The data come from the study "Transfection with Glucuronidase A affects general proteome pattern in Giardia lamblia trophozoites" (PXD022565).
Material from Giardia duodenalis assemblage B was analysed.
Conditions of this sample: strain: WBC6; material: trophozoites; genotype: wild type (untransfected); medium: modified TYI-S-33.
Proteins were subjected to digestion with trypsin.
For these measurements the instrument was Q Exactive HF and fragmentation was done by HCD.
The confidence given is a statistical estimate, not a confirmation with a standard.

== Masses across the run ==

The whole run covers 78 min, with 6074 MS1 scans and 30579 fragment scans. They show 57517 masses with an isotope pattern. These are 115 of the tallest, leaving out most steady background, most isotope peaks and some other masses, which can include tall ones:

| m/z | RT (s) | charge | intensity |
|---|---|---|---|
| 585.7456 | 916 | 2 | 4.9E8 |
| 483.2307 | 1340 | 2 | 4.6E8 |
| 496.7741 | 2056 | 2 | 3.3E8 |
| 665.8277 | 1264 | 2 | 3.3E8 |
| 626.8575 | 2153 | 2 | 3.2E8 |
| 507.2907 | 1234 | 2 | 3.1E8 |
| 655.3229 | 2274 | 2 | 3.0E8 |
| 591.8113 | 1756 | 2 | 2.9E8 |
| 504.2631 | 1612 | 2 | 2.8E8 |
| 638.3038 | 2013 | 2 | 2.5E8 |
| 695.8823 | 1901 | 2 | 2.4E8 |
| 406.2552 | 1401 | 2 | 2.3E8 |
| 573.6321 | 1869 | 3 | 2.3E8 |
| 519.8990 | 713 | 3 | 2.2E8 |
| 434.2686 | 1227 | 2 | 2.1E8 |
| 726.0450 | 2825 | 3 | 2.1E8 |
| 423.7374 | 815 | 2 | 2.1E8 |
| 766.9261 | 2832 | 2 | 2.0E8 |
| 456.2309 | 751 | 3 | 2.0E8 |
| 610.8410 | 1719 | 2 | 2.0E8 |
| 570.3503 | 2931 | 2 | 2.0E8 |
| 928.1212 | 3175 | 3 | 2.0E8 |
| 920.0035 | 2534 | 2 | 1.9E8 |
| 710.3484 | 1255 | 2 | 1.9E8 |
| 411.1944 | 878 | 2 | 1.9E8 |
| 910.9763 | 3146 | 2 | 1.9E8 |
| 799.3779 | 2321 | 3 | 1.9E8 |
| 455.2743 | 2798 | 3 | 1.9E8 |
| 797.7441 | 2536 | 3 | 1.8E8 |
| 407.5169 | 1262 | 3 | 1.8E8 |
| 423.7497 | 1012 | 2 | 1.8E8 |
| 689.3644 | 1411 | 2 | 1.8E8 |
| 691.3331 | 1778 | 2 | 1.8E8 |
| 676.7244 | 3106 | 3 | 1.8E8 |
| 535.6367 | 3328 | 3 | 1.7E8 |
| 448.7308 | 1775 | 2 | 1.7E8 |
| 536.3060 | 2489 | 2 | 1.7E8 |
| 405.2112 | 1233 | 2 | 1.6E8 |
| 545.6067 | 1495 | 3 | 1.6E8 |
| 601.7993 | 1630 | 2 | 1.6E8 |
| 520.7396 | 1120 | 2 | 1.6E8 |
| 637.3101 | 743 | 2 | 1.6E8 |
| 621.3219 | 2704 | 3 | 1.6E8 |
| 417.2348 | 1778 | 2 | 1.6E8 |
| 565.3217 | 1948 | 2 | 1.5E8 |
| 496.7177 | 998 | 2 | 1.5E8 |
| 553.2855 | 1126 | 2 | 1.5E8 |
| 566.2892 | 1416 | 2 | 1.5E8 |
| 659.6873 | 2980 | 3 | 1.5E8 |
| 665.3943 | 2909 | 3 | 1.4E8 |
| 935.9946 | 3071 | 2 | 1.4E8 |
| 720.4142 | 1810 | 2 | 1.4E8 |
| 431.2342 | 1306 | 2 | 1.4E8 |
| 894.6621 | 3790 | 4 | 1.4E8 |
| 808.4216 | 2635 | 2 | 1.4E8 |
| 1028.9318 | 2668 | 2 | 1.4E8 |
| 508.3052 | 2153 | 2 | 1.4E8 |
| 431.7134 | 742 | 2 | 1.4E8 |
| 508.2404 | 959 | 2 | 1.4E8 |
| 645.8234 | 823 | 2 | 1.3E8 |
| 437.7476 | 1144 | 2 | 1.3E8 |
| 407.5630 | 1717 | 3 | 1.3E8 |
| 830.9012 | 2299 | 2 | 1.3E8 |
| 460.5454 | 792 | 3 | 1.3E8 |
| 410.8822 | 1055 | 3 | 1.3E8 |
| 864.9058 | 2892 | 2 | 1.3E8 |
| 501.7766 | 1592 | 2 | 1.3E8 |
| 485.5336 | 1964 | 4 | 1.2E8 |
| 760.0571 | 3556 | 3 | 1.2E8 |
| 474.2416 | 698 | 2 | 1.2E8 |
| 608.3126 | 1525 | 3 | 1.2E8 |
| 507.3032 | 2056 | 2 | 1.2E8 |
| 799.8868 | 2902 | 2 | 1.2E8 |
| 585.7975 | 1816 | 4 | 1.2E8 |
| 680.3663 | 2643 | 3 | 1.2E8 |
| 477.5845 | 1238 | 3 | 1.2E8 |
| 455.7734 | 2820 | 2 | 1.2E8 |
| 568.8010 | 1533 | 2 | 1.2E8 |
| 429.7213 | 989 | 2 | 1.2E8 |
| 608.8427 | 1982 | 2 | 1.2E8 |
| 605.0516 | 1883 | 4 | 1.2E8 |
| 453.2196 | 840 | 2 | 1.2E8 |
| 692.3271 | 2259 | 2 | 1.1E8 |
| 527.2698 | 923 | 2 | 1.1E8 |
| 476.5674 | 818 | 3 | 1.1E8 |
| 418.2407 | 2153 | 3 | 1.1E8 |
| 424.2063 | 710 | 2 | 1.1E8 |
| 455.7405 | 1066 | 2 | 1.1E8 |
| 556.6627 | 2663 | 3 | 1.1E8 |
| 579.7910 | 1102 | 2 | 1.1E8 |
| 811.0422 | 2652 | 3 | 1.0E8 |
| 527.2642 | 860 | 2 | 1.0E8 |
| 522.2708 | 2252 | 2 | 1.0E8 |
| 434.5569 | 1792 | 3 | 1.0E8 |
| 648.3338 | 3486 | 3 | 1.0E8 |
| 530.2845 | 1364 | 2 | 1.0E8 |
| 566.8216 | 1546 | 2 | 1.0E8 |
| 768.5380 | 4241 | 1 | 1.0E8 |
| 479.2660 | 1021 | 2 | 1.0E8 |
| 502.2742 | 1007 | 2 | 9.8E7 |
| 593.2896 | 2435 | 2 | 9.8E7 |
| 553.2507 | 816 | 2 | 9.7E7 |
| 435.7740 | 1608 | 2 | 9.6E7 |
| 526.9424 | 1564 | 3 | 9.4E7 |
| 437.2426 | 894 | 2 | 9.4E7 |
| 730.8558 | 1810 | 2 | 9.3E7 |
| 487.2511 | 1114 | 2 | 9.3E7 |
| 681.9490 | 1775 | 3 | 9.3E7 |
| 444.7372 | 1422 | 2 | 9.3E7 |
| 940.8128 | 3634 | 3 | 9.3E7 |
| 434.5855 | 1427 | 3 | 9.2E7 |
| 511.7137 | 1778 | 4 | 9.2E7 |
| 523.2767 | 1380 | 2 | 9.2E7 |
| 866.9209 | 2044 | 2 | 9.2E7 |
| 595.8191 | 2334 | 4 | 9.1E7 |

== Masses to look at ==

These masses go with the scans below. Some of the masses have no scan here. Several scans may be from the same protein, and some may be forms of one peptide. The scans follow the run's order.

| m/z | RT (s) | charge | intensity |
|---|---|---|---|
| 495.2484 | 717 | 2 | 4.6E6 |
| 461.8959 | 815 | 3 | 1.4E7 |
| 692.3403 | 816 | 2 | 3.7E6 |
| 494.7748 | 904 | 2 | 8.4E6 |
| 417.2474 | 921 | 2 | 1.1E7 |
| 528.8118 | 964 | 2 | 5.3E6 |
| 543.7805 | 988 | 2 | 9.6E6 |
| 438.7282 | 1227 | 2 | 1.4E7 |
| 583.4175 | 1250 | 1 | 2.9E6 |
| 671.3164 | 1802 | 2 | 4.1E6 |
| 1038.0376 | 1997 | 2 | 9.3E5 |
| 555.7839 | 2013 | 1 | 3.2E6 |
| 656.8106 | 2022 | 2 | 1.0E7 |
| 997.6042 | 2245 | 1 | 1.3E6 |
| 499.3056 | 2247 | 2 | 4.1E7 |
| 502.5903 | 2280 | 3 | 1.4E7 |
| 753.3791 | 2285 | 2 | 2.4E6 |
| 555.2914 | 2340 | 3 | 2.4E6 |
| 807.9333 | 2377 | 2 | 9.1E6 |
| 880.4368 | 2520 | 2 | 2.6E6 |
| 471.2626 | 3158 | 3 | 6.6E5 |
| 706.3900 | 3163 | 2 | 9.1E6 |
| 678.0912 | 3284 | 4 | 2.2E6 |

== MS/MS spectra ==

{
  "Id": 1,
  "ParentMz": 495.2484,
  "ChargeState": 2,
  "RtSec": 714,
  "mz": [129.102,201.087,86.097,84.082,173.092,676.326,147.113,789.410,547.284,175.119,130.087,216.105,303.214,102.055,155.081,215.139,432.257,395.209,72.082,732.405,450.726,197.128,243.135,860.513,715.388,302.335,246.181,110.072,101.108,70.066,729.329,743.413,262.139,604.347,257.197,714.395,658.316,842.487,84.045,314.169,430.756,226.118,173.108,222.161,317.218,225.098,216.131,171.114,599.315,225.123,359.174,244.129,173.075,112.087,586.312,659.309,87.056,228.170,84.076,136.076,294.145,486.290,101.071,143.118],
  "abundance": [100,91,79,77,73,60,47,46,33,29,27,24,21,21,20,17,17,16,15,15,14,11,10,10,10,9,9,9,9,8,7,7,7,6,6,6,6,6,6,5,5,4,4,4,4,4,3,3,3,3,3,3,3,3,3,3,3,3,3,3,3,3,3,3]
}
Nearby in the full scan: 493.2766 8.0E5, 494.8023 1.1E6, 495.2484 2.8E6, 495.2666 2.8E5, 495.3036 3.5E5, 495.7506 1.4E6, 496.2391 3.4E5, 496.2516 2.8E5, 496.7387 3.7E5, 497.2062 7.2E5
Peak annotations: 175.12: y1, 303.21: y2, 432.26: y3, 547.28: y4, 676.33: y5, 789.41: y6, 395.21: y6^2, 201.09: b2, 314.17: b3, 658.32: y5-H2O, 450.73: y7-H2O^2, 173.09: a2, 215.14: EI-CO internal, 225.12: EI-H2O internal, 243.14: EI internal, 84.05: imm E-H2O, 84.08: imm K-NH3, 86.10: imm L/I, 101.11: imm K, 102.06: imm E, 112.09: imm R-NH3
Interpretation: AEIEDEKR (0.99)
Likely co-fragmented peptide: KKQGMVAVK, 2+, precursor 494.80. Ions: 147.11: y1, 246.18: y2, 257.20: b2, 317.22: y3, 604.35: y6, 732.41: y7, 842.49: b8

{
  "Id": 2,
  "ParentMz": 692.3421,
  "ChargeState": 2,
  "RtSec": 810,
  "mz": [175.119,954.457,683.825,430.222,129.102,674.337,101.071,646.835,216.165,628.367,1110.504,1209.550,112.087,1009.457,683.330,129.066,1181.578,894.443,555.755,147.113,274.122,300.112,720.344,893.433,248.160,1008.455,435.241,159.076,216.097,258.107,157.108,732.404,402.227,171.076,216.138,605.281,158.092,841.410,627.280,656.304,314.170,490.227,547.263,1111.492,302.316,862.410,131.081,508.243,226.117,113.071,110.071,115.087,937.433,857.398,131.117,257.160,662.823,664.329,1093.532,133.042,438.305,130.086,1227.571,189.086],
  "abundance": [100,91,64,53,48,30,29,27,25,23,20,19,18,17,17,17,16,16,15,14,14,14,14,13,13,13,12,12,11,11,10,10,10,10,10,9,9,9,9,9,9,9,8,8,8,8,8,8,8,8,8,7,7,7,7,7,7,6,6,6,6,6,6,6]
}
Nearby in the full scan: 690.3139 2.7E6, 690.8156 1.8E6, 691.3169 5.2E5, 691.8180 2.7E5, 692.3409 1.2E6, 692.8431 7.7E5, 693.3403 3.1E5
Peak annotations: 175.12: y1, 720.34: y7, 857.40: y8, 954.46: y9, 274.12: b2, 430.22: b3, 664.33: b5, 490.23: b9^2, 1110.50: b10, 555.76: b10^2, 1209.55: b11, 605.28: b11^2, 157.11: y1-H2O, 158.09: y1-NH3, 257.16: y2-NH3, 937.43: y9-NH3, 1093.53: y10-NH3, 547.26: y10-NH3^2, 627.28: y11-NH3^2, 402.23: a3, 683.33: prec-H2O^2, 683.83: prec-NH3^2, 110.07: imm H, 112.09: imm R-NH3, 133.04: imm C(cam)
Interpretation: IC[+57.0215]RPHGNSGMVR (0.99)
Protein: LSU ribosomal protein L35AE (QR46_0370, A0A132NZZ2)

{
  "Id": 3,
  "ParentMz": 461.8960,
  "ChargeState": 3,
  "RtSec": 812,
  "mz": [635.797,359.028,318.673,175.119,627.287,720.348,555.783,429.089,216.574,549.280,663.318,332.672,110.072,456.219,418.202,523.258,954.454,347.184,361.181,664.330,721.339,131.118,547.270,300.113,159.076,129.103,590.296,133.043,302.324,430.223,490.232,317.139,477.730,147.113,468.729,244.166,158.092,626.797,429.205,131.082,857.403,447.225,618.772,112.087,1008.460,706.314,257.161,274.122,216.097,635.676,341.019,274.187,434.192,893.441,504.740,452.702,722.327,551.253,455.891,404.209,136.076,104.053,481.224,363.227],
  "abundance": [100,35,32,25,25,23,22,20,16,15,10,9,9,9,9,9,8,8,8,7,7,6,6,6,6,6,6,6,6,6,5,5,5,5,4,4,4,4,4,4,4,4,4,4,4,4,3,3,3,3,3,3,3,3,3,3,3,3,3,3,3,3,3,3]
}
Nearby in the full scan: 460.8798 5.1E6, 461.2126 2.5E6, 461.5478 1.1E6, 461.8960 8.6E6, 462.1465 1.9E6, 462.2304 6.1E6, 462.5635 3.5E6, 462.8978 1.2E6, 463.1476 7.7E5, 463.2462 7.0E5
The same neutral mass as scan 2, in a different charge state and at about the same time. The peaks in common include that scan's b2, b3, b5, b9^2, y1, y7, y8 and y9.
Peak annotations: 175.12: y1, 274.19: y2, 549.28: y5, 663.32: y6, 720.35: y7, 857.40: y8, 429.21: y8^2, 954.45: y9, 477.73: y9^2, 555.78: y10^2, 635.80: y11^2, 274.12: b2, 430.22: b3, 664.33: b5, 332.67: b5^2, 361.18: b6^2, 418.20: b7^2, 490.23: b9^2, 158.09: y1-NH3, 257.16: y2-NH3, 468.73: y9-H2O^2, 547.27: y10-NH3^2, 626.80: y11-H2O^2, 627.29: y11-NH3^2, 481.22: b9-H2O^2, 455.89: prec-H2O^3, 456.22: prec-NH3^3, 317.14: C[+57.0215]R internal, 551.25: C[+57.0215]RPH internal, 104.05: imm M, 110.07: imm H, 112.09: imm R-NH3, 133.04: imm C(cam)
Interpretation: IC[+57.0215]RPHGNSGMVR (0.99)
Protein: LSU ribosomal protein L35AE (QR46_0370, A0A132NZZ2)

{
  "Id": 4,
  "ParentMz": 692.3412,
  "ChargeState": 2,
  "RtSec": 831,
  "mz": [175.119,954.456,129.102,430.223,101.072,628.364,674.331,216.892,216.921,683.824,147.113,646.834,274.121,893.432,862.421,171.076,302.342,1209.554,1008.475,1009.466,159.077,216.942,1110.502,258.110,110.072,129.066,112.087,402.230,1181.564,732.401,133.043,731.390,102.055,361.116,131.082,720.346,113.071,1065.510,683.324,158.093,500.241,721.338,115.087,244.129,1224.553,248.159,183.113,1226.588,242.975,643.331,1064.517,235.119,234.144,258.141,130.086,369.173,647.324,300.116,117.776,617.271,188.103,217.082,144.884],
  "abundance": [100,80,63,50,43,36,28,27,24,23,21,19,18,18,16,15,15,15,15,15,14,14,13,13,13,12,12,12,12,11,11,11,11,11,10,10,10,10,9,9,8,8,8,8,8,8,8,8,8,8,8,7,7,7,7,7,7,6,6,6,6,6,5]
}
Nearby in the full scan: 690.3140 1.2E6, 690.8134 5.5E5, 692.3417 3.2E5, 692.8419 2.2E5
Same neutral mass as scan 3, at another charge and at about the same time. Shared peaks include scan 3's b2, b3, y1, y7 and y9.
Peak annotations: 175.12: y1, 720.35: y7, 954.46: y9, 274.12: b2, 430.22: b3, 1110.50: b10, 1209.55: b11, 158.09: y1-NH3, 402.23: a3, 1181.56: a11, 683.82: prec-NH3^2, 110.07: imm H, 112.09: imm R-NH3, 133.04: imm C(cam)
Interpretation: IC[+57.0215]RPHGNSGMVR (0.90)
Protein: LSU ribosomal protein L35AE (QR46_0370, A0A132NZZ2)

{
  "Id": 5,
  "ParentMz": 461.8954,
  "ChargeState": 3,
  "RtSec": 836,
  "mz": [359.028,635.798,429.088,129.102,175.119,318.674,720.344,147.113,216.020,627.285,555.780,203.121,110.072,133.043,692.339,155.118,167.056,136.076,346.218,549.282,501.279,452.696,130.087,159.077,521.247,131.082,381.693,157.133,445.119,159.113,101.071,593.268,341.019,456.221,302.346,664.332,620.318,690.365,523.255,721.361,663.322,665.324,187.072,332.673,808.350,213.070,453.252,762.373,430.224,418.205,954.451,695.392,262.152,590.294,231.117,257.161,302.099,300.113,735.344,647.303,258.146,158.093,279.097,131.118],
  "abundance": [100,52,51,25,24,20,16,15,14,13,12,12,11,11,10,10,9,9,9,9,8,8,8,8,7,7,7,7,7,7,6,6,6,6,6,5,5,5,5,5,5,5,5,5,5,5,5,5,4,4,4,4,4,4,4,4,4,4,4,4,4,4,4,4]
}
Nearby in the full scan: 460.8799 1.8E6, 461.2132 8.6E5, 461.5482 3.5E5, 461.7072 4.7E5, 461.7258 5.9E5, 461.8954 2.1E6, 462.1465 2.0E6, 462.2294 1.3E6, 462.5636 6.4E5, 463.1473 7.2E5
The same precursor as scan 3 and at about the same time. The peaks in common include that scan's b7^2, y1, y5, y6, y7, y9, y10^2 and y11^2.
Peak annotations: 175.12: y1, 203.12: y3^2, 549.28: y5, 663.32: y6, 720.34: y7, 954.45: y9, 555.78: y10^2, 635.80: y11^2, 430.22: b3, 664.33: b5, 332.67: b5^2, 721.36: b6, 418.21: b7^2, 158.09: y1-NH3, 257.16: y2-NH3, 627.29: y11-NH3^2, 647.30: b5-NH3, 456.22: prec-NH3^3, 692.34: prec^2, 110.07: imm H, 133.04: imm C(cam)
Interpretation: IC[+57.0215]RPHGNSGMVR (0.99)
Protein: LSU ribosomal protein L35AE (QR46_0370, A0A132NZZ2)

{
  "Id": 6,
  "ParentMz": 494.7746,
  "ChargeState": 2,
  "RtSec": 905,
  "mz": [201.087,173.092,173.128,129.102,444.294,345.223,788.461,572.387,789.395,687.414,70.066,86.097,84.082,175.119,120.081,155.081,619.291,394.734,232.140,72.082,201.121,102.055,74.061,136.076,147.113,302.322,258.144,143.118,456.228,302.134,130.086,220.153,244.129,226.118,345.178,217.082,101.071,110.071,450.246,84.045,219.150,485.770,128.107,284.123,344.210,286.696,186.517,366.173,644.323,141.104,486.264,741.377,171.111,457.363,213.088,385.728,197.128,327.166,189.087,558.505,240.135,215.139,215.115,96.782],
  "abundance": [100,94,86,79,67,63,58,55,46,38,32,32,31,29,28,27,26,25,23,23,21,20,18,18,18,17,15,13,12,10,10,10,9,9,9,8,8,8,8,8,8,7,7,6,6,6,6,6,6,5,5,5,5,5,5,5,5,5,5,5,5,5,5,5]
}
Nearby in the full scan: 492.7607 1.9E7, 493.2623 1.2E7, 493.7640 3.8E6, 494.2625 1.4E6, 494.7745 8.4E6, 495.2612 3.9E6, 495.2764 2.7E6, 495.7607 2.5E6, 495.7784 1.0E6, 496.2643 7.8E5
Peak annotations: 175.12: y1, 232.14: y2, 345.22: y3, 444.29: y4, 572.39: y5, 286.70: y5^2, 687.41: y6, 344.21: y6^2, 788.46: y7, 394.73: y7^2, 201.09: b2, 302.13: b3, 644.32: b6, 215.12: y2-NH3, 385.73: y7-H2O^2, 450.25: y8-H2O^2, 284.12: b3-H2O, 173.09: a2, 485.77: prec-H2O^2, 486.26: prec-NH3^2, 143.12: IG-CO internal, 171.11: IG internal, 189.09: TD-CO internal, 217.08: TD internal, 244.13: DK internal, 327.17: TDK-H2O internal, 345.18: TDK internal, 72.08: imm V, 74.06: imm T, 84.05: imm E-H2O, 84.08: imm K-NH3, 86.10: imm L/I, 102.06: imm E
Interpretation: AETDKVIGR (0.50); alternatively AETDKVLGR (0.50)
Mass alone cannot separate the I and L versions.
Protein: LSU ribosomal protein L35AE (QR46_0370, A0A132NZZ2)

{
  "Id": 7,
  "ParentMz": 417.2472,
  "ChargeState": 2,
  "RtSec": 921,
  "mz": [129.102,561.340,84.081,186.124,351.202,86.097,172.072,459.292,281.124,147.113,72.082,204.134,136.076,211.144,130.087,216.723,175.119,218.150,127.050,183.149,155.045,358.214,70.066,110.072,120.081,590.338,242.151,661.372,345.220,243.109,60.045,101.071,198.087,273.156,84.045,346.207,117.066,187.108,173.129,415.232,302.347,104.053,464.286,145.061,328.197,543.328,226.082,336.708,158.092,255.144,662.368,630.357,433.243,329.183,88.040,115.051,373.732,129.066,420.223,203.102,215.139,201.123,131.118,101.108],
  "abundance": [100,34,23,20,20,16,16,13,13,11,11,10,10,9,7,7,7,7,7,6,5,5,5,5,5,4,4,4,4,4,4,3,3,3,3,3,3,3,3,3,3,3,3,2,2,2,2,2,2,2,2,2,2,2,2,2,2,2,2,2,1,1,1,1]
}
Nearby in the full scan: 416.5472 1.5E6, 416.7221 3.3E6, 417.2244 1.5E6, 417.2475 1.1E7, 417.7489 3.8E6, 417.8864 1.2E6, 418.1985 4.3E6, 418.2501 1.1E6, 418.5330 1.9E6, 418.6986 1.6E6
Peak annotations: 147.11: y1, 204.13: y2, 351.20: y3, 464.29: y4, 561.34: y5, 345.22: y6^2, 373.73: y7^2, 145.06: b2, 273.16: b3, 242.15: b5^2, 630.36: b6, 129.10: y1-H2O, 130.09: y1-NH3, 186.12: y2-H2O, 187.11: y2-NH3, 336.71: y6-NH3^2, 127.05: b2-H2O, 255.14: b3-H2O, 60.05: a1, 117.07: a2, 358.21: PIF internal, 415.23: PIFG internal, 70.07: imm P, 84.08: imm K-NH3, 86.10: imm L/I, 101.11: imm K, 120.08: imm F
Interpretation: SGKPIFGK (0.99)
Protein: LSU ribosomal protein L35AE (QR46_0370, A0A132NZZ2)

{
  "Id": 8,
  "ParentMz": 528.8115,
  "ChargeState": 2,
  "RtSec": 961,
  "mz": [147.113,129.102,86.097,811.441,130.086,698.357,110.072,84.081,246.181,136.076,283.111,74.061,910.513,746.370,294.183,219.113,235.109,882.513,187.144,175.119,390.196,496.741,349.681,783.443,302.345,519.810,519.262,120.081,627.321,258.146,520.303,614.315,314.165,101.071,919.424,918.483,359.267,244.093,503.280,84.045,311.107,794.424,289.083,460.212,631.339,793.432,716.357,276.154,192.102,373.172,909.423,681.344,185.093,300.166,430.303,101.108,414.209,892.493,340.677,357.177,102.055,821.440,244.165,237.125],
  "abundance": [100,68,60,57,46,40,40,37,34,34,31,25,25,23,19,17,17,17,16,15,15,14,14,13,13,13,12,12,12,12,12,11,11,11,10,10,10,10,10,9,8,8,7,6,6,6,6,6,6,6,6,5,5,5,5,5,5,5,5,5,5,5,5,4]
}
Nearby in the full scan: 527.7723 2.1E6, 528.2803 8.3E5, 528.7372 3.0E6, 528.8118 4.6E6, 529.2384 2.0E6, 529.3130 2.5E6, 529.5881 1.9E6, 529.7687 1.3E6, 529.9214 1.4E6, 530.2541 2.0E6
Peak annotations: 147.11: y1, 246.18: y2, 359.27: y3, 430.30: y4, 414.21: b3, 627.32: b5, 314.17: b5^2, 698.36: b6, 349.68: b6^2, 811.44: b7, 910.51: b8, 129.10: y1-H2O, 130.09: y1-NH3, 340.68: b6-H2O^2, 793.43: b7-H2O, 892.49: b8-H2O, 101.07: a1, 783.44: a7, 882.51: a8, 519.81: prec-H2O^2, 520.30: prec-NH3^2, 244.09: EN internal, 84.05: imm E-H2O, 84.08: imm K-NH3, 86.10: imm L/I, 101.11: imm K, 102.06: imm E
Interpretation: QRENVALVK (0.99)
Protein: LSU ribosomal protein L35AE (QR46_0370, A0A132NZZ2)
Likely co-fragmented peptide: M[+15.9949]YDQLNEK, 2+, precursor 528.74. Ions: 276.15: y2, 311.11: b2, 390.20: y3, 503.28: y4, 631.34: y5, 746.37: y6

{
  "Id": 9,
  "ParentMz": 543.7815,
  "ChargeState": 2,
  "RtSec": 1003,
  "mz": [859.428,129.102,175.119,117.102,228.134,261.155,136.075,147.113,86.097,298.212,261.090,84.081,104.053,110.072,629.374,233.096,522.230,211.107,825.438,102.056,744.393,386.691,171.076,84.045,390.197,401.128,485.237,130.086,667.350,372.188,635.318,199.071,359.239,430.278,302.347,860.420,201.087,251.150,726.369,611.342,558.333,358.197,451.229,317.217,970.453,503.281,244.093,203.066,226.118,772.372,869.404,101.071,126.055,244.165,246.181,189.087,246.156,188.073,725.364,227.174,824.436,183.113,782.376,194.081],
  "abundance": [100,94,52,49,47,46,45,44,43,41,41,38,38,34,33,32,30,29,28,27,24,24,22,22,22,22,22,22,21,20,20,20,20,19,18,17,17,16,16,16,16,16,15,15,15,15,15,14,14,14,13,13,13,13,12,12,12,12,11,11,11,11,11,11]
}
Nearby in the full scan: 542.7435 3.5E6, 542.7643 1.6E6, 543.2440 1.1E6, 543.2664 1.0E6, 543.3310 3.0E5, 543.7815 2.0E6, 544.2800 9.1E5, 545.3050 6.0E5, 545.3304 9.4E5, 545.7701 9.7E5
Peak annotations: 175.12: y1, 359.24: y3, 430.28: y4, 558.33: y5, 629.37: y6, 744.39: y7, 859.43: y8, 228.13: b2, 970.45: y9-NH3, 485.24: y9-H2O^2, 211.11: b2-NH3, 84.05: imm Q-NH3, 86.10: imm L/I, 101.07: imm Q
Interpretation: VQDDAQAAIR (0.99)

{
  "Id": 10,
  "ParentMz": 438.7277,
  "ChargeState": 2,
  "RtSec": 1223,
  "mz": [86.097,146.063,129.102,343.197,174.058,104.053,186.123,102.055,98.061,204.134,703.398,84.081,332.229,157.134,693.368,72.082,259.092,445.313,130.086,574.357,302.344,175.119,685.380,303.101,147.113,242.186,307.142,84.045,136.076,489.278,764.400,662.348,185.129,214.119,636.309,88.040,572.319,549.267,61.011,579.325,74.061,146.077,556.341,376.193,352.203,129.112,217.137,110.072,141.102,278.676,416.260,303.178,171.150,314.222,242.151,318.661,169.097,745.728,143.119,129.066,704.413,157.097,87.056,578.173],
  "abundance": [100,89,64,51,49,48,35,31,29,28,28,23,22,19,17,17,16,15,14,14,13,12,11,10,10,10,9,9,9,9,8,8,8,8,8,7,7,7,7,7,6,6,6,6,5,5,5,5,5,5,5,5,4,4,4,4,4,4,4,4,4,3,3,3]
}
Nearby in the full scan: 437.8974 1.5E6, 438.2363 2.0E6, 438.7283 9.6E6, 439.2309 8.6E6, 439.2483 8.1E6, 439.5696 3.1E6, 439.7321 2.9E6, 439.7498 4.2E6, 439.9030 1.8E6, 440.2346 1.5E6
Peak annotations: 147.11: y1, 204.13: y2, 332.23: y3, 445.31: y4, 574.36: y5, 703.40: y6, 352.20: y6^2, 174.06: b1, 303.10: b2, 129.10: y1-H2O, 130.09: y1-NH3, 186.12: y2-H2O, 556.34: y5-H2O, 278.68: y5-H2O^2, 343.20: y6-H2O^2, 146.06: a1, 242.19: IK internal, 259.09: EE internal, 84.05: imm E-H2O, 84.08: imm K-NH3, 86.10: imm L/I, 102.06: imm E, 104.05: imm M
Interpretation: [+42.0106]-MEEIKGK (0.99)
Protein: LSU ribosomal protein L35AE (QR46_0370, A0A132NZZ2)
Likely co-fragmented peptide: LANYIQR, 2+, precursor 439.25. Ions: 175.12: y1, 185.13: b2, 303.18: y2, 416.26: y3, 579.33: y4, 693.37: y5, 764.40: y6

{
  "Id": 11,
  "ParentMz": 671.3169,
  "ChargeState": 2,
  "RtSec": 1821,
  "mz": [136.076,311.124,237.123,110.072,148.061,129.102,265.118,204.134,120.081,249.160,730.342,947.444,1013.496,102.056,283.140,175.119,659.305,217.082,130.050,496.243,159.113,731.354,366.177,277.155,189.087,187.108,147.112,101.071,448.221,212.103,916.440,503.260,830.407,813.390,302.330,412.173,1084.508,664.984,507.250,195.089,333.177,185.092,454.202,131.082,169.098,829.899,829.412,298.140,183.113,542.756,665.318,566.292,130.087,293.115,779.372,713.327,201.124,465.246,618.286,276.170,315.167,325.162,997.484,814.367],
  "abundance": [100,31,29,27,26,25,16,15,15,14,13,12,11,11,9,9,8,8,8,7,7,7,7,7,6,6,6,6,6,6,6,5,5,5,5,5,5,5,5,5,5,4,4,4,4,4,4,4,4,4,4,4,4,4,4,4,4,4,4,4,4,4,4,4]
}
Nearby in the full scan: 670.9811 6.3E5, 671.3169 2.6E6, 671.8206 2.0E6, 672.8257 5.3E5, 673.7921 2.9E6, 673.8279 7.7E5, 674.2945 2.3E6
Peak annotations: 148.06: y1, 311.12: y2, 412.17: y3, 277.16: b2, 448.22: b4, 659.31: b6, 730.34: b7, 130.05: y1-H2O, 293.12: y2-H2O, 665.32: y6-H2O, 779.37: y7-H2O, 713.33: b7-NH3, 813.39: b8-H2O, 814.37: b8-NH3, 1013.50: b10-H2O, 249.16: a2, 183.11: TV-H2O internal, 201.12: TV internal, 212.10: NP internal, 237.12: TY-CO internal, 265.12: TY internal, 283.14: PNA internal, 102.06: imm E, 136.08: imm Y
Interpretation: LYGNPNATVTYE (0.99)
Protein: LSU ribosomal protein L35AE (QR46_0370, A0A132NZZ2)

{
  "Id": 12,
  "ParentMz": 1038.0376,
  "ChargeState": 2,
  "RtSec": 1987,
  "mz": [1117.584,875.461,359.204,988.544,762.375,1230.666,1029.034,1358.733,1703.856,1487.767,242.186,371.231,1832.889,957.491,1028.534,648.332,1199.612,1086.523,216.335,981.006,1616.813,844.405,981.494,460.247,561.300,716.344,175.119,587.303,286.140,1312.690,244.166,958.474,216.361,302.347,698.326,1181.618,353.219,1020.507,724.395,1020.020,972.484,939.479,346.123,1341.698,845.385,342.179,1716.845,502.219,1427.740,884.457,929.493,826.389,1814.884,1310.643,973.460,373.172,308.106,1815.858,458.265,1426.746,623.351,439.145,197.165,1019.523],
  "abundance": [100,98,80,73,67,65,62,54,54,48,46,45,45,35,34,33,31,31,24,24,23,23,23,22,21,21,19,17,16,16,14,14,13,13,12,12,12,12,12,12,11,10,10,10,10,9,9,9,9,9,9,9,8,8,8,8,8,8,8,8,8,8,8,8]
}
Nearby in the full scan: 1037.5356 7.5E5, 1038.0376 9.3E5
Peak annotations: 175.12: y1, 359.20: y3, 460.25: y4, 561.30: y5, 648.33: y6, 762.38: y7, 875.46: y8, 988.54: y9, 1117.58: y10, 1230.67: y11, 1358.73: y12, 1487.77: y13, 1616.81: y14, 1703.86: y15, 1832.89: y16, 981.01: y17^2, 242.19: b2, 371.23: b3, 458.27: b4, 587.30: b5, 716.34: b6, 844.41: b7, 957.49: b8, 1086.52: b9, 1199.61: b10, 1312.69: b11, 1426.75: b12, 342.18: y3-NH3, 1341.70: y12-NH3, 1814.88: y16-H2O, 1815.86: y16-NH3, 972.48: y17-NH3^2, 353.22: b3-H2O, 698.33: b6-H2O, 826.39: b7-H2O, 939.48: b8-H2O, 1181.62: b10-H2O, 929.49: a8, 1028.53: prec-H2O^2, 1029.03: prec-NH3^2, 286.14: TPS internal, 346.12: ESE internal, 1427.74: b12+i
Interpretation: LKESEEQLEILNSTTPSR as its M+1 isotope (0.90)

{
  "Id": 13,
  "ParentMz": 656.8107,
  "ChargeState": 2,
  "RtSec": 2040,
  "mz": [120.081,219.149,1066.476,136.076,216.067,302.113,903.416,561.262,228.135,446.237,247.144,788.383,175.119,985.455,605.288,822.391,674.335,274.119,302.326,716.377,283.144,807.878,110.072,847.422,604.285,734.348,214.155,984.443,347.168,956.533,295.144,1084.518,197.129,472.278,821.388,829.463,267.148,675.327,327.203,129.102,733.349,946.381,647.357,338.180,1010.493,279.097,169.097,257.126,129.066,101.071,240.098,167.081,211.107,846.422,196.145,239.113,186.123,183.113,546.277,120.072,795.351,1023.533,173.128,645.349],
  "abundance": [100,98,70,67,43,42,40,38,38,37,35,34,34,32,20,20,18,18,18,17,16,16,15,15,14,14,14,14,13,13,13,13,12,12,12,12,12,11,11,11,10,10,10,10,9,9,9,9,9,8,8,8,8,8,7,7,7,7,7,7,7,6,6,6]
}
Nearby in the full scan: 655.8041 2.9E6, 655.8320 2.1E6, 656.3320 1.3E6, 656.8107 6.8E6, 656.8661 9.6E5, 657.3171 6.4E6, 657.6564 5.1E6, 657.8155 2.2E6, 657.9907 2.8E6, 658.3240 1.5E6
Peak annotations: 175.12: y1, 347.17: y3, 446.24: y4, 561.26: y5, 674.34: y6, 788.38: y7, 903.42: y8, 1066.48: y9, 247.14: b2, 734.35: b6-H2O, 219.15: a2, 228.14: NI internal, 279.10: YD internal, 120.08: imm F, 136.08: imm Y
Interpretation: VFYDNIDVGDR (0.50); alternatively VFYDNLDVGDR (0.50)
Mass alone cannot separate the I and L versions.
Protein: LSU ribosomal protein L35AE (QR46_0370, A0A132NZZ2)

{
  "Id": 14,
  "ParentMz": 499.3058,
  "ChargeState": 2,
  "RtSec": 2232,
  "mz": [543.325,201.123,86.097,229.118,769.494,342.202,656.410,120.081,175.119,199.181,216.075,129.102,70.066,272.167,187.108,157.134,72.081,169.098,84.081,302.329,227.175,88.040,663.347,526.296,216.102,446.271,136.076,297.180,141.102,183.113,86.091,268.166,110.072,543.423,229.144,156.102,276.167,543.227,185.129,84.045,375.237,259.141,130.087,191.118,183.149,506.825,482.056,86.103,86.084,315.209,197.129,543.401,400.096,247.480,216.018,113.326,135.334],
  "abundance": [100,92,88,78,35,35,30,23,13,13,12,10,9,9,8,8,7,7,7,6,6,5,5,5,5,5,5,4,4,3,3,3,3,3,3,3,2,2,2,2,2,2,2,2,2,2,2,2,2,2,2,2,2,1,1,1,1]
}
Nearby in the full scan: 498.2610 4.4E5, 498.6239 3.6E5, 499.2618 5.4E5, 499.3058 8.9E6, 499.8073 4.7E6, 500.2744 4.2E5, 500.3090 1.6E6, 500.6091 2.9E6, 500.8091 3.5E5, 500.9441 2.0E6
Peak annotations: 175.12: y1, 276.17: y2, 375.24: y3, 446.27: y4, 543.33: y5, 272.17: y5^2, 656.41: y6, 769.49: y7, 229.12: b2, 342.20: b3, 259.14: y2-NH3, 526.30: y5-NH3, 88.04: a1, 201.12: a2, 141.10: PA-CO internal, 169.10: PA internal, 199.18: II-CO internal, 227.18: II internal, 268.17: PAV internal, 70.07: imm P, 72.08: imm V, 86.10: imm L/I
Interpretation: DIILPAVTR (0.99)

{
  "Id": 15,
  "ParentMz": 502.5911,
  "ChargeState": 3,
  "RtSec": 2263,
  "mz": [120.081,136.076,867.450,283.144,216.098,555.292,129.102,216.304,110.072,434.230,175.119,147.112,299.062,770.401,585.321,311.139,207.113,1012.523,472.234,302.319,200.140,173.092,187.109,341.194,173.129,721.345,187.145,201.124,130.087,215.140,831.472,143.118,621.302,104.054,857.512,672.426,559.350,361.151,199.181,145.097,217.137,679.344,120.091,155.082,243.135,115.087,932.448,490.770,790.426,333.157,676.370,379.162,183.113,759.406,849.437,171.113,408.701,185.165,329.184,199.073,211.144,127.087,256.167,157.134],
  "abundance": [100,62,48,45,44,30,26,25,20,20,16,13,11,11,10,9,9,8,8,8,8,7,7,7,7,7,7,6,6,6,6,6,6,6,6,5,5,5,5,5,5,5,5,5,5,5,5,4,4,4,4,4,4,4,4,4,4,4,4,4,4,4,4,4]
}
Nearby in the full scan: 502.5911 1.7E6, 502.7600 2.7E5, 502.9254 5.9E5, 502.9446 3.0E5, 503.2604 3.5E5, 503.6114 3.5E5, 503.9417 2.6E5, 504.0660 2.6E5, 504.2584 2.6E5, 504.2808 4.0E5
Peak annotations: 147.11: y1, 341.19: y3, 472.23: y4, 585.32: y5, 770.40: y7, 867.45: y8, 434.23: y8^2, 490.77: y9^2, 311.14: b2, 129.10: y1-H2O, 130.09: y1-NH3, 621.30: b5-H2O, 283.14: a2, 127.09: PG-CO internal, 155.08: PG internal, 211.14: LP internal, 216.10: TN internal, 329.18: TNL internal, 361.15: YTN-H2O internal, 379.16: YTN internal, 104.05: imm M, 110.07: imm H, 120.08: imm F, 136.08: imm Y
Interpretation: FYTNLPGQLMGHK (0.99)
Protein: LSU ribosomal protein L35AE (QR46_0370, A0A132NZZ2)

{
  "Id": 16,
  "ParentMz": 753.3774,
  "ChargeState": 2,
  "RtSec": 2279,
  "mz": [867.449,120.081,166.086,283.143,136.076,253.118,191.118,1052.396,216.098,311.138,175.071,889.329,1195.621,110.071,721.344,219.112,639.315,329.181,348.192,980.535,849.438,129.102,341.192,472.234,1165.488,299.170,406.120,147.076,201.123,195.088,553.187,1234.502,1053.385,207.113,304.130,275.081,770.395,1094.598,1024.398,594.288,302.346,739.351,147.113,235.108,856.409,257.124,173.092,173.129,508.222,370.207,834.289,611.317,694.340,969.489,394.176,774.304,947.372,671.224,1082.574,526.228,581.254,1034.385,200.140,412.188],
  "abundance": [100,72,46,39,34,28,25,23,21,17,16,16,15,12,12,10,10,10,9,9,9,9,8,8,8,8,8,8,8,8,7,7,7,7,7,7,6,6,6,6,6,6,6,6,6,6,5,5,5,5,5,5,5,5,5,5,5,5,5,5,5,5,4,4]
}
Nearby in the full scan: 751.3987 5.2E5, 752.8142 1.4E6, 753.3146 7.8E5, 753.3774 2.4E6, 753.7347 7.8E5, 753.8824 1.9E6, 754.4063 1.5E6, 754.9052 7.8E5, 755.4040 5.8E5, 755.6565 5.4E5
Same neutral mass as scan 15, in a different charge state and at about the same time. The peaks in common include that scan's b2, y1, y3, y4, y7 and y8.
Peak annotations: 147.11: y1, 341.19: y3, 472.23: y4, 770.40: y7, 867.45: y8, 980.54: y9, 1195.62: y11, 311.14: b2, 412.19: b3, 526.23: b4, 639.32: b5, 129.10: y1-H2O, 394.18: b3-H2O, 508.22: b4-H2O, 283.14: a2, 611.32: a5, 195.09: GH internal, 216.10: TN internal, 299.17: GQL internal, 329.18: TNL internal, 110.07: imm H, 120.08: imm F, 136.08: imm Y
Interpretation: FYTNLPGQLMGHK (0.90)
Protein: LSU ribosomal protein L35AE (QR46_0370, A0A132NZZ2)

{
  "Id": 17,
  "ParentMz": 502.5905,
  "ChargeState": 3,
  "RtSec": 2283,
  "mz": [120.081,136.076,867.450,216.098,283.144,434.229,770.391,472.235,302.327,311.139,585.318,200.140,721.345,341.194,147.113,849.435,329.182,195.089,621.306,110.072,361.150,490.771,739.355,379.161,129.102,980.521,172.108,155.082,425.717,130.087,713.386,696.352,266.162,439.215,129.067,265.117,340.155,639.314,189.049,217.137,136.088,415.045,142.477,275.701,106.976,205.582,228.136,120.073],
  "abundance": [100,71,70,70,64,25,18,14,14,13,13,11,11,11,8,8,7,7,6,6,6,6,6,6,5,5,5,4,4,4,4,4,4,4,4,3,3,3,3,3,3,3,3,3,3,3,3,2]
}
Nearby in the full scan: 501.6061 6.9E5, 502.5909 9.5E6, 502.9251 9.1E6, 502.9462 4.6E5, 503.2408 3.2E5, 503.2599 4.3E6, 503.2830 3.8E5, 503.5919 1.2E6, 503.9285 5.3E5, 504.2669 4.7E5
The same precursor as scan 15 and at about the same time. Recurring here: scan 15's y1, y3, y4, y5, y7, y8, y8^2 and y9^2.
Peak annotations: 147.11: y1, 341.19: y3, 472.24: y4, 585.32: y5, 770.39: y7, 867.45: y8, 434.23: y8^2, 490.77: y9^2, 311.14: b2, 639.31: b5, 129.10: y1-H2O, 130.09: y1-NH3, 266.16: y2-H2O, 696.35: y6-NH3, 425.72: y8-NH3^2, 621.31: b5-H2O, 283.14: a2, 155.08: PG internal, 195.09: GH internal, 200.14: NL-CO internal, 216.10: TN internal, 228.14: NL internal, 265.12: YT internal, 329.18: TNL internal, 361.15: YTN-H2O internal, 379.16: YTN internal, 439.22: LMGH internal, 110.07: imm H, 120.08: imm F, 136.08: imm Y
Interpretation: FYTNLPGQLMGHK (0.99)
Protein: LSU ribosomal protein L35AE (QR46_0370, A0A132NZZ2)

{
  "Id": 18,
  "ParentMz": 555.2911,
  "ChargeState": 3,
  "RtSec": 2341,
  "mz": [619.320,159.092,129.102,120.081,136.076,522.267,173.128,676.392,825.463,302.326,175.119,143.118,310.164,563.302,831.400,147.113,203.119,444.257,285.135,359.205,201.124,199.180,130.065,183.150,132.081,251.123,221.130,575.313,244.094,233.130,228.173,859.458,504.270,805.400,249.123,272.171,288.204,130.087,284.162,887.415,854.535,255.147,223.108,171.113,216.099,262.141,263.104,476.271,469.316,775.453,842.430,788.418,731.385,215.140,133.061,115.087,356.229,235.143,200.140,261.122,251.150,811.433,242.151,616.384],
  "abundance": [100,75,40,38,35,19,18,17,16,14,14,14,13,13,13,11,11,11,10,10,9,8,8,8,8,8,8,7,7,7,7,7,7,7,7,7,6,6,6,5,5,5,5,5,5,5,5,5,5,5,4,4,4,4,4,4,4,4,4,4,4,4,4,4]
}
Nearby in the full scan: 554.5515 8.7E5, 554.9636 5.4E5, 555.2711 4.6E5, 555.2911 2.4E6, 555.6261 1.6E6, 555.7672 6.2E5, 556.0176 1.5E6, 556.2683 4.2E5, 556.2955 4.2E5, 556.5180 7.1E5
Peak annotations: 175.12: y1, 272.17: y2, 359.21: y3, 522.27: y4, 619.32: y5, 310.16: y5^2, 805.40: y6, 228.17: b2, 356.23: b3, 469.32: b4, 616.38: b5, 859.46: b7, 255.15: y2-NH3, 842.43: b7-NH3, 216.10: DQ-CO internal, 233.13: PY-CO internal, 242.15: QI internal, 244.09: DQ internal, 261.12: PY internal, 263.10: FD internal, 120.08: imm F, 136.08: imm Y, 159.09: imm W
Interpretation: VKQIFDQWPYSPR (0.99)

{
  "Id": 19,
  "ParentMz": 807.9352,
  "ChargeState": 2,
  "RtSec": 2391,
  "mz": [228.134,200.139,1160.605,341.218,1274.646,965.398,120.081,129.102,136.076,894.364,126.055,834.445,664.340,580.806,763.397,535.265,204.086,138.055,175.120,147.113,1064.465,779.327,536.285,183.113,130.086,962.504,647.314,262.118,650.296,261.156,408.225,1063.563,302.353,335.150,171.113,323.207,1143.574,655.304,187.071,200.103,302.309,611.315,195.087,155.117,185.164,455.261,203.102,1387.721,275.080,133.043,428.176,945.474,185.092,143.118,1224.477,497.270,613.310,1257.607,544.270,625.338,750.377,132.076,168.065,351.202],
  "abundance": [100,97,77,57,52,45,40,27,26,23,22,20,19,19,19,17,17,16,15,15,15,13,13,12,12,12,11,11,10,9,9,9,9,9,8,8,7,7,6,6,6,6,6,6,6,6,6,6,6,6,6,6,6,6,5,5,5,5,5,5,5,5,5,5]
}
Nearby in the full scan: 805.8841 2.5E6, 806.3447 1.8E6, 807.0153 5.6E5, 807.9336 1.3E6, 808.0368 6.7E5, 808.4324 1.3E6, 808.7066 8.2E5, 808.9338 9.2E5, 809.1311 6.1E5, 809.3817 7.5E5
Peak annotations: 147.11: y1, 261.16: y2, 408.23: y3, 536.29: y4, 664.34: y5, 834.45: y7, 962.50: y8, 1063.56: y9, 1160.61: y10, 580.81: y10^2, 1274.65: y11, 1387.72: y12, 228.13: b2, 341.22: b3, 455.26: b4, 129.10: y1-H2O, 130.09: y1-NH3, 647.31: y5-NH3, 945.47: y8-NH3, 1143.57: y10-NH3, 323.21: b3-H2O, 200.14: a2, 143.12: AV-CO internal, 171.11: AV internal, 200.10: QA internal, 262.12: FN internal, 497.27: PTQAV internal, 120.08: imm F
Interpretation: NLINPTQAVQQFNK (0.99)

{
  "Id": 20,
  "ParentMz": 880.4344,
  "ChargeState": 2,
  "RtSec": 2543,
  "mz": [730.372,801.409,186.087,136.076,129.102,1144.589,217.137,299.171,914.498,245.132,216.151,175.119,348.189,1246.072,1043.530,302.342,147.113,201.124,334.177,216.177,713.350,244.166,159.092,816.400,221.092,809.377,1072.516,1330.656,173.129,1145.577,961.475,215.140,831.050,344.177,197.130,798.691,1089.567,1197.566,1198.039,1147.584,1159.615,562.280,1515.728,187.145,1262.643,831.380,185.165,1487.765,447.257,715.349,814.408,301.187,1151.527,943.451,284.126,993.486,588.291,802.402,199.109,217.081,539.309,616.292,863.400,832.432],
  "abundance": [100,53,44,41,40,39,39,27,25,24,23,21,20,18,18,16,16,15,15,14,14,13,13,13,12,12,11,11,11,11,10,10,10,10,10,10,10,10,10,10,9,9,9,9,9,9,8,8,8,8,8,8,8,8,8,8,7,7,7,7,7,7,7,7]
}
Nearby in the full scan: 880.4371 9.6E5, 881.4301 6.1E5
Peak annotations: 147.11: y1, 348.19: y3, 447.26: y4, 562.28: y5, 730.37: y7, 801.41: y8, 914.50: y9, 1043.53: y10, 1144.59: y11, 1330.66: y12, 1515.73: y15, 245.13: b2, 616.29: b6, 129.10: y1-H2O, 713.35: y7-NH3, 217.14: a2, 186.09: AGG internal, 284.13: PAD internal, 299.17: LAGG internal, 159.09: imm W
Interpretation: MLAGGWTELAPADVNSK (0.99)

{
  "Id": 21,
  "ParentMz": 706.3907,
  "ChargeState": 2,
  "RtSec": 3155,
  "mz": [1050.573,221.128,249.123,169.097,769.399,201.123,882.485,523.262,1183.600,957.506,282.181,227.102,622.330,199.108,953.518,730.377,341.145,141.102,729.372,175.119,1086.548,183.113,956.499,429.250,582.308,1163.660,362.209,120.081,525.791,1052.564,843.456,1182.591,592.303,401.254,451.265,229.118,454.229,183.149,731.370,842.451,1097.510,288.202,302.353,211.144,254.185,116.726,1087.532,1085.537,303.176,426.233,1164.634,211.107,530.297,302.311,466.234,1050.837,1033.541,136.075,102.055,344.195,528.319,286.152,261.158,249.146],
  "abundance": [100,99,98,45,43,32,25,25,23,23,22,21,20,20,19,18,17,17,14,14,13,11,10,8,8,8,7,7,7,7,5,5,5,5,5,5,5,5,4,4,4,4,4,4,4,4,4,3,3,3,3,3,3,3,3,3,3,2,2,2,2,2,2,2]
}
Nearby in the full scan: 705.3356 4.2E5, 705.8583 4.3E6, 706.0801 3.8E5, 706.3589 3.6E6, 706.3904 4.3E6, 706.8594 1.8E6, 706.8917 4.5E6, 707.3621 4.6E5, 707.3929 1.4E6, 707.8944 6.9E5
Peak annotations: 175.12: y1, 303.18: y2, 523.26: y4, 622.33: y5, 769.40: y6, 882.49: y7, 953.52: y8, 1050.57: y9, 525.79: y9^2, 1163.66: y10, 249.12: b2, 362.21: b3, 530.30: b5, 286.15: y2-NH3, 1033.54: y9-NH3, 344.20: b3-H2O, 221.13: a2, 141.10: PA-CO internal, 169.10: PA internal, 183.15: LP-CO internal, 211.14: LP internal, 261.16: FL internal, 282.18: LPA internal, 429.25: FLPA internal, 528.32: PAIFV internal, 120.08: imm F, 136.08: imm Y
Interpretation: TFLPAIFVGYQR (0.99)
Protein: LSU ribosomal protein L35AE (QR46_0370, A0A132NZZ2)
Likely co-fragmented peptide: EVPENLFMYLR, 2+, precursor 705.86. Ions: 229.12: b2, 288.20: y2, 451.27: y3, 582.31: y4, 729.37: y5, 956.50: y7, 1182.59: y9

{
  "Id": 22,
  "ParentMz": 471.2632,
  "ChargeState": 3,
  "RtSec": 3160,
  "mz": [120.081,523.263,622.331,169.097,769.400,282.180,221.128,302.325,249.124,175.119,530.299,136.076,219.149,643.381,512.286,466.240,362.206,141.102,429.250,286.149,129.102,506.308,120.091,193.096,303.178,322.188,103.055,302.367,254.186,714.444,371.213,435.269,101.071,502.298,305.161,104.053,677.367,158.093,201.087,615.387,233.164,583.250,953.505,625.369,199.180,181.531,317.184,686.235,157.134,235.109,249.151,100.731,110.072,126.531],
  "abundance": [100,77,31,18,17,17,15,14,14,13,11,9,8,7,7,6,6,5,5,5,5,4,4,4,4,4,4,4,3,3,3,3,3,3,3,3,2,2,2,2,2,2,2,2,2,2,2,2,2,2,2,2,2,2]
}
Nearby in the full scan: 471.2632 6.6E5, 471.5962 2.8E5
Same neutral mass as scan 21, in a different charge state and at about the same time. The peaks in common include scan 21's b2, b3, b5, y1, y2, y4, y5 and y6.
Peak annotations: 175.12: y1, 303.18: y2, 466.24: y3, 523.26: y4, 622.33: y5, 769.40: y6, 249.12: b2, 362.21: b3, 530.30: b5, 643.38: b6, 158.09: y1-NH3, 286.15: y2-NH3, 512.29: b5-H2O, 625.37: b6-H2O, 221.13: a2, 615.39: a6, 141.10: PA-CO internal, 169.10: PA internal, 282.18: LPA internal, 429.25: FLPA internal, 101.07: imm Q, 120.08: imm F, 136.08: imm Y
Interpretation: TFLPAIFVGYQR (0.99)
Protein: LSU ribosomal protein L35AE (QR46_0370, A0A132NZZ2)

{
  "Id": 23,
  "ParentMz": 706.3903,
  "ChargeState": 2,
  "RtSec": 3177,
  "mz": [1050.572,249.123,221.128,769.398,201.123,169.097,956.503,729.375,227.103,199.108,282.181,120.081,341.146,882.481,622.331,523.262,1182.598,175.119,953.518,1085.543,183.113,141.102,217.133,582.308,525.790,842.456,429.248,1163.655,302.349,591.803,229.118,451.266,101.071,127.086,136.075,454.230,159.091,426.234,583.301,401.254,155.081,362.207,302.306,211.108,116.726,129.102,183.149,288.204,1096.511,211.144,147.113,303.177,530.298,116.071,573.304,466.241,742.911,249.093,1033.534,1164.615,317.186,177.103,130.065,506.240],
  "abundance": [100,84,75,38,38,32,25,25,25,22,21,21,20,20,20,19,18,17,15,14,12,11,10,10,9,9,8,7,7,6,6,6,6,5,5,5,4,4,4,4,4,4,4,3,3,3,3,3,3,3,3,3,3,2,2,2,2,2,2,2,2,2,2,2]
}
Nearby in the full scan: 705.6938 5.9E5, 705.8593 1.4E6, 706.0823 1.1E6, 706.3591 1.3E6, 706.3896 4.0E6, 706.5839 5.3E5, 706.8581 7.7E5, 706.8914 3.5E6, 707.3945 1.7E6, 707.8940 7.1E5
The same precursor as scan 21 and at about the same time. Recurring here: scan 21's y4, y5, y6, y7, y8, y9, y9^2 and y10.
Peak annotations: 175.12: y1, 303.18: y2, 466.24: y3, 523.26: y4, 622.33: y5, 769.40: y6, 882.48: y7, 953.52: y8, 1050.57: y9, 525.79: y9^2, 1163.66: y10, 249.12: b2, 362.21: b3, 530.30: b5, 506.24: y4-NH3, 221.13: a2, 141.10: PA-CO internal, 169.10: PA internal, 183.15: LP-CO internal, 211.14: LP internal, 282.18: LPA internal, 429.25: FLPA internal, 101.07: imm Q, 120.08: imm F, 136.08: imm Y
Interpretation: TFLPAIFVGYQR (0.99)
Protein: LSU ribosomal protein L35AE (QR46_0370, A0A132NZZ2)
Likely co-fragmented peptide: EVPENLFMYLR, 2+, precursor 705.86. Ions: 229.12: b2, 288.20: y2, 451.27: y3, 582.31: y4, 729.38: y5, 842.46: y6, 956.50: y7, 1085.54: y8, 1182.60: y9

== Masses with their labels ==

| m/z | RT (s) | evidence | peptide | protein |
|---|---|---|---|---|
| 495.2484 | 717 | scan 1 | AEIEDEKR | - |
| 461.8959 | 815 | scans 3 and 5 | IC[+57.0215]RPHGNSGMVR | LSU ribosomal protein L35AE (A0A132NZZ2) |
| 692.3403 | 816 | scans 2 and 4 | IC[+57.0215]RPHGNSGMVR | LSU ribosomal protein L35AE (A0A132NZZ2) |
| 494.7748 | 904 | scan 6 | AETDKVIGR (I or L uncertain) | LSU ribosomal protein L35AE (A0A132NZZ2) |
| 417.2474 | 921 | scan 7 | SGKPIFGK | LSU ribosomal protein L35AE (A0A132NZZ2) |
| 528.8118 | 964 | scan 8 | QRENVALVK | LSU ribosomal protein L35AE (A0A132NZZ2) |
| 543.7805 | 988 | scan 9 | VQDDAQAAIR | - |
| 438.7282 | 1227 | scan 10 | [+42.0106]-MEEIKGK | LSU ribosomal protein L35AE (A0A132NZZ2) |
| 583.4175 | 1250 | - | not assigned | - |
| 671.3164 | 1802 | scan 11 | LYGNPNATVTYE | LSU ribosomal protein L35AE (A0A132NZZ2) |
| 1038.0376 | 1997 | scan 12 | LKESEEQLEILNSTTPSR as its M+1 isotope | - |
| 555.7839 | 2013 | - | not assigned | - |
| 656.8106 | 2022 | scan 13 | VFYDNIDVGDR (I or L uncertain) | LSU ribosomal protein L35AE (A0A132NZZ2) |
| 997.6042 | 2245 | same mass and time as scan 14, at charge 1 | DIILPAVTR | - |
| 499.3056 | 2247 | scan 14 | DIILPAVTR | - |
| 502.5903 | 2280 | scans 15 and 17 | FYTNLPGQLMGHK | LSU ribosomal protein L35AE (A0A132NZZ2) |
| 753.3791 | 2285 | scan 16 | FYTNLPGQLMGHK | LSU ribosomal protein L35AE (A0A132NZZ2) |
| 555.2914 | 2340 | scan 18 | VKQIFDQWPYSPR | - |
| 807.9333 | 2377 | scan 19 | NLINPTQAVQQFNK | - |
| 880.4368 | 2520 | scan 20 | MLAGGWTELAPADVNSK | - |
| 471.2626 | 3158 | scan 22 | TFLPAIFVGYQR | LSU ribosomal protein L35AE (A0A132NZZ2) |
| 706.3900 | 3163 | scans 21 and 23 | TFLPAIFVGYQR | LSU ribosomal protein L35AE (A0A132NZZ2) |
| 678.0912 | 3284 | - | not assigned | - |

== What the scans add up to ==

- Scans 2, 3, 4, 5, 6, 7, 8, 10, 11, 13, 15, 16, 17, 21, 22 and 23: 9 peptides of LSU ribosomal protein L35AE (QR46_0370, A0A132NZZ2). These scans cover residues 1-19, 24-32, 40-48, 57-76, 79-91, 94-104 and 112-123 of its 123 residues.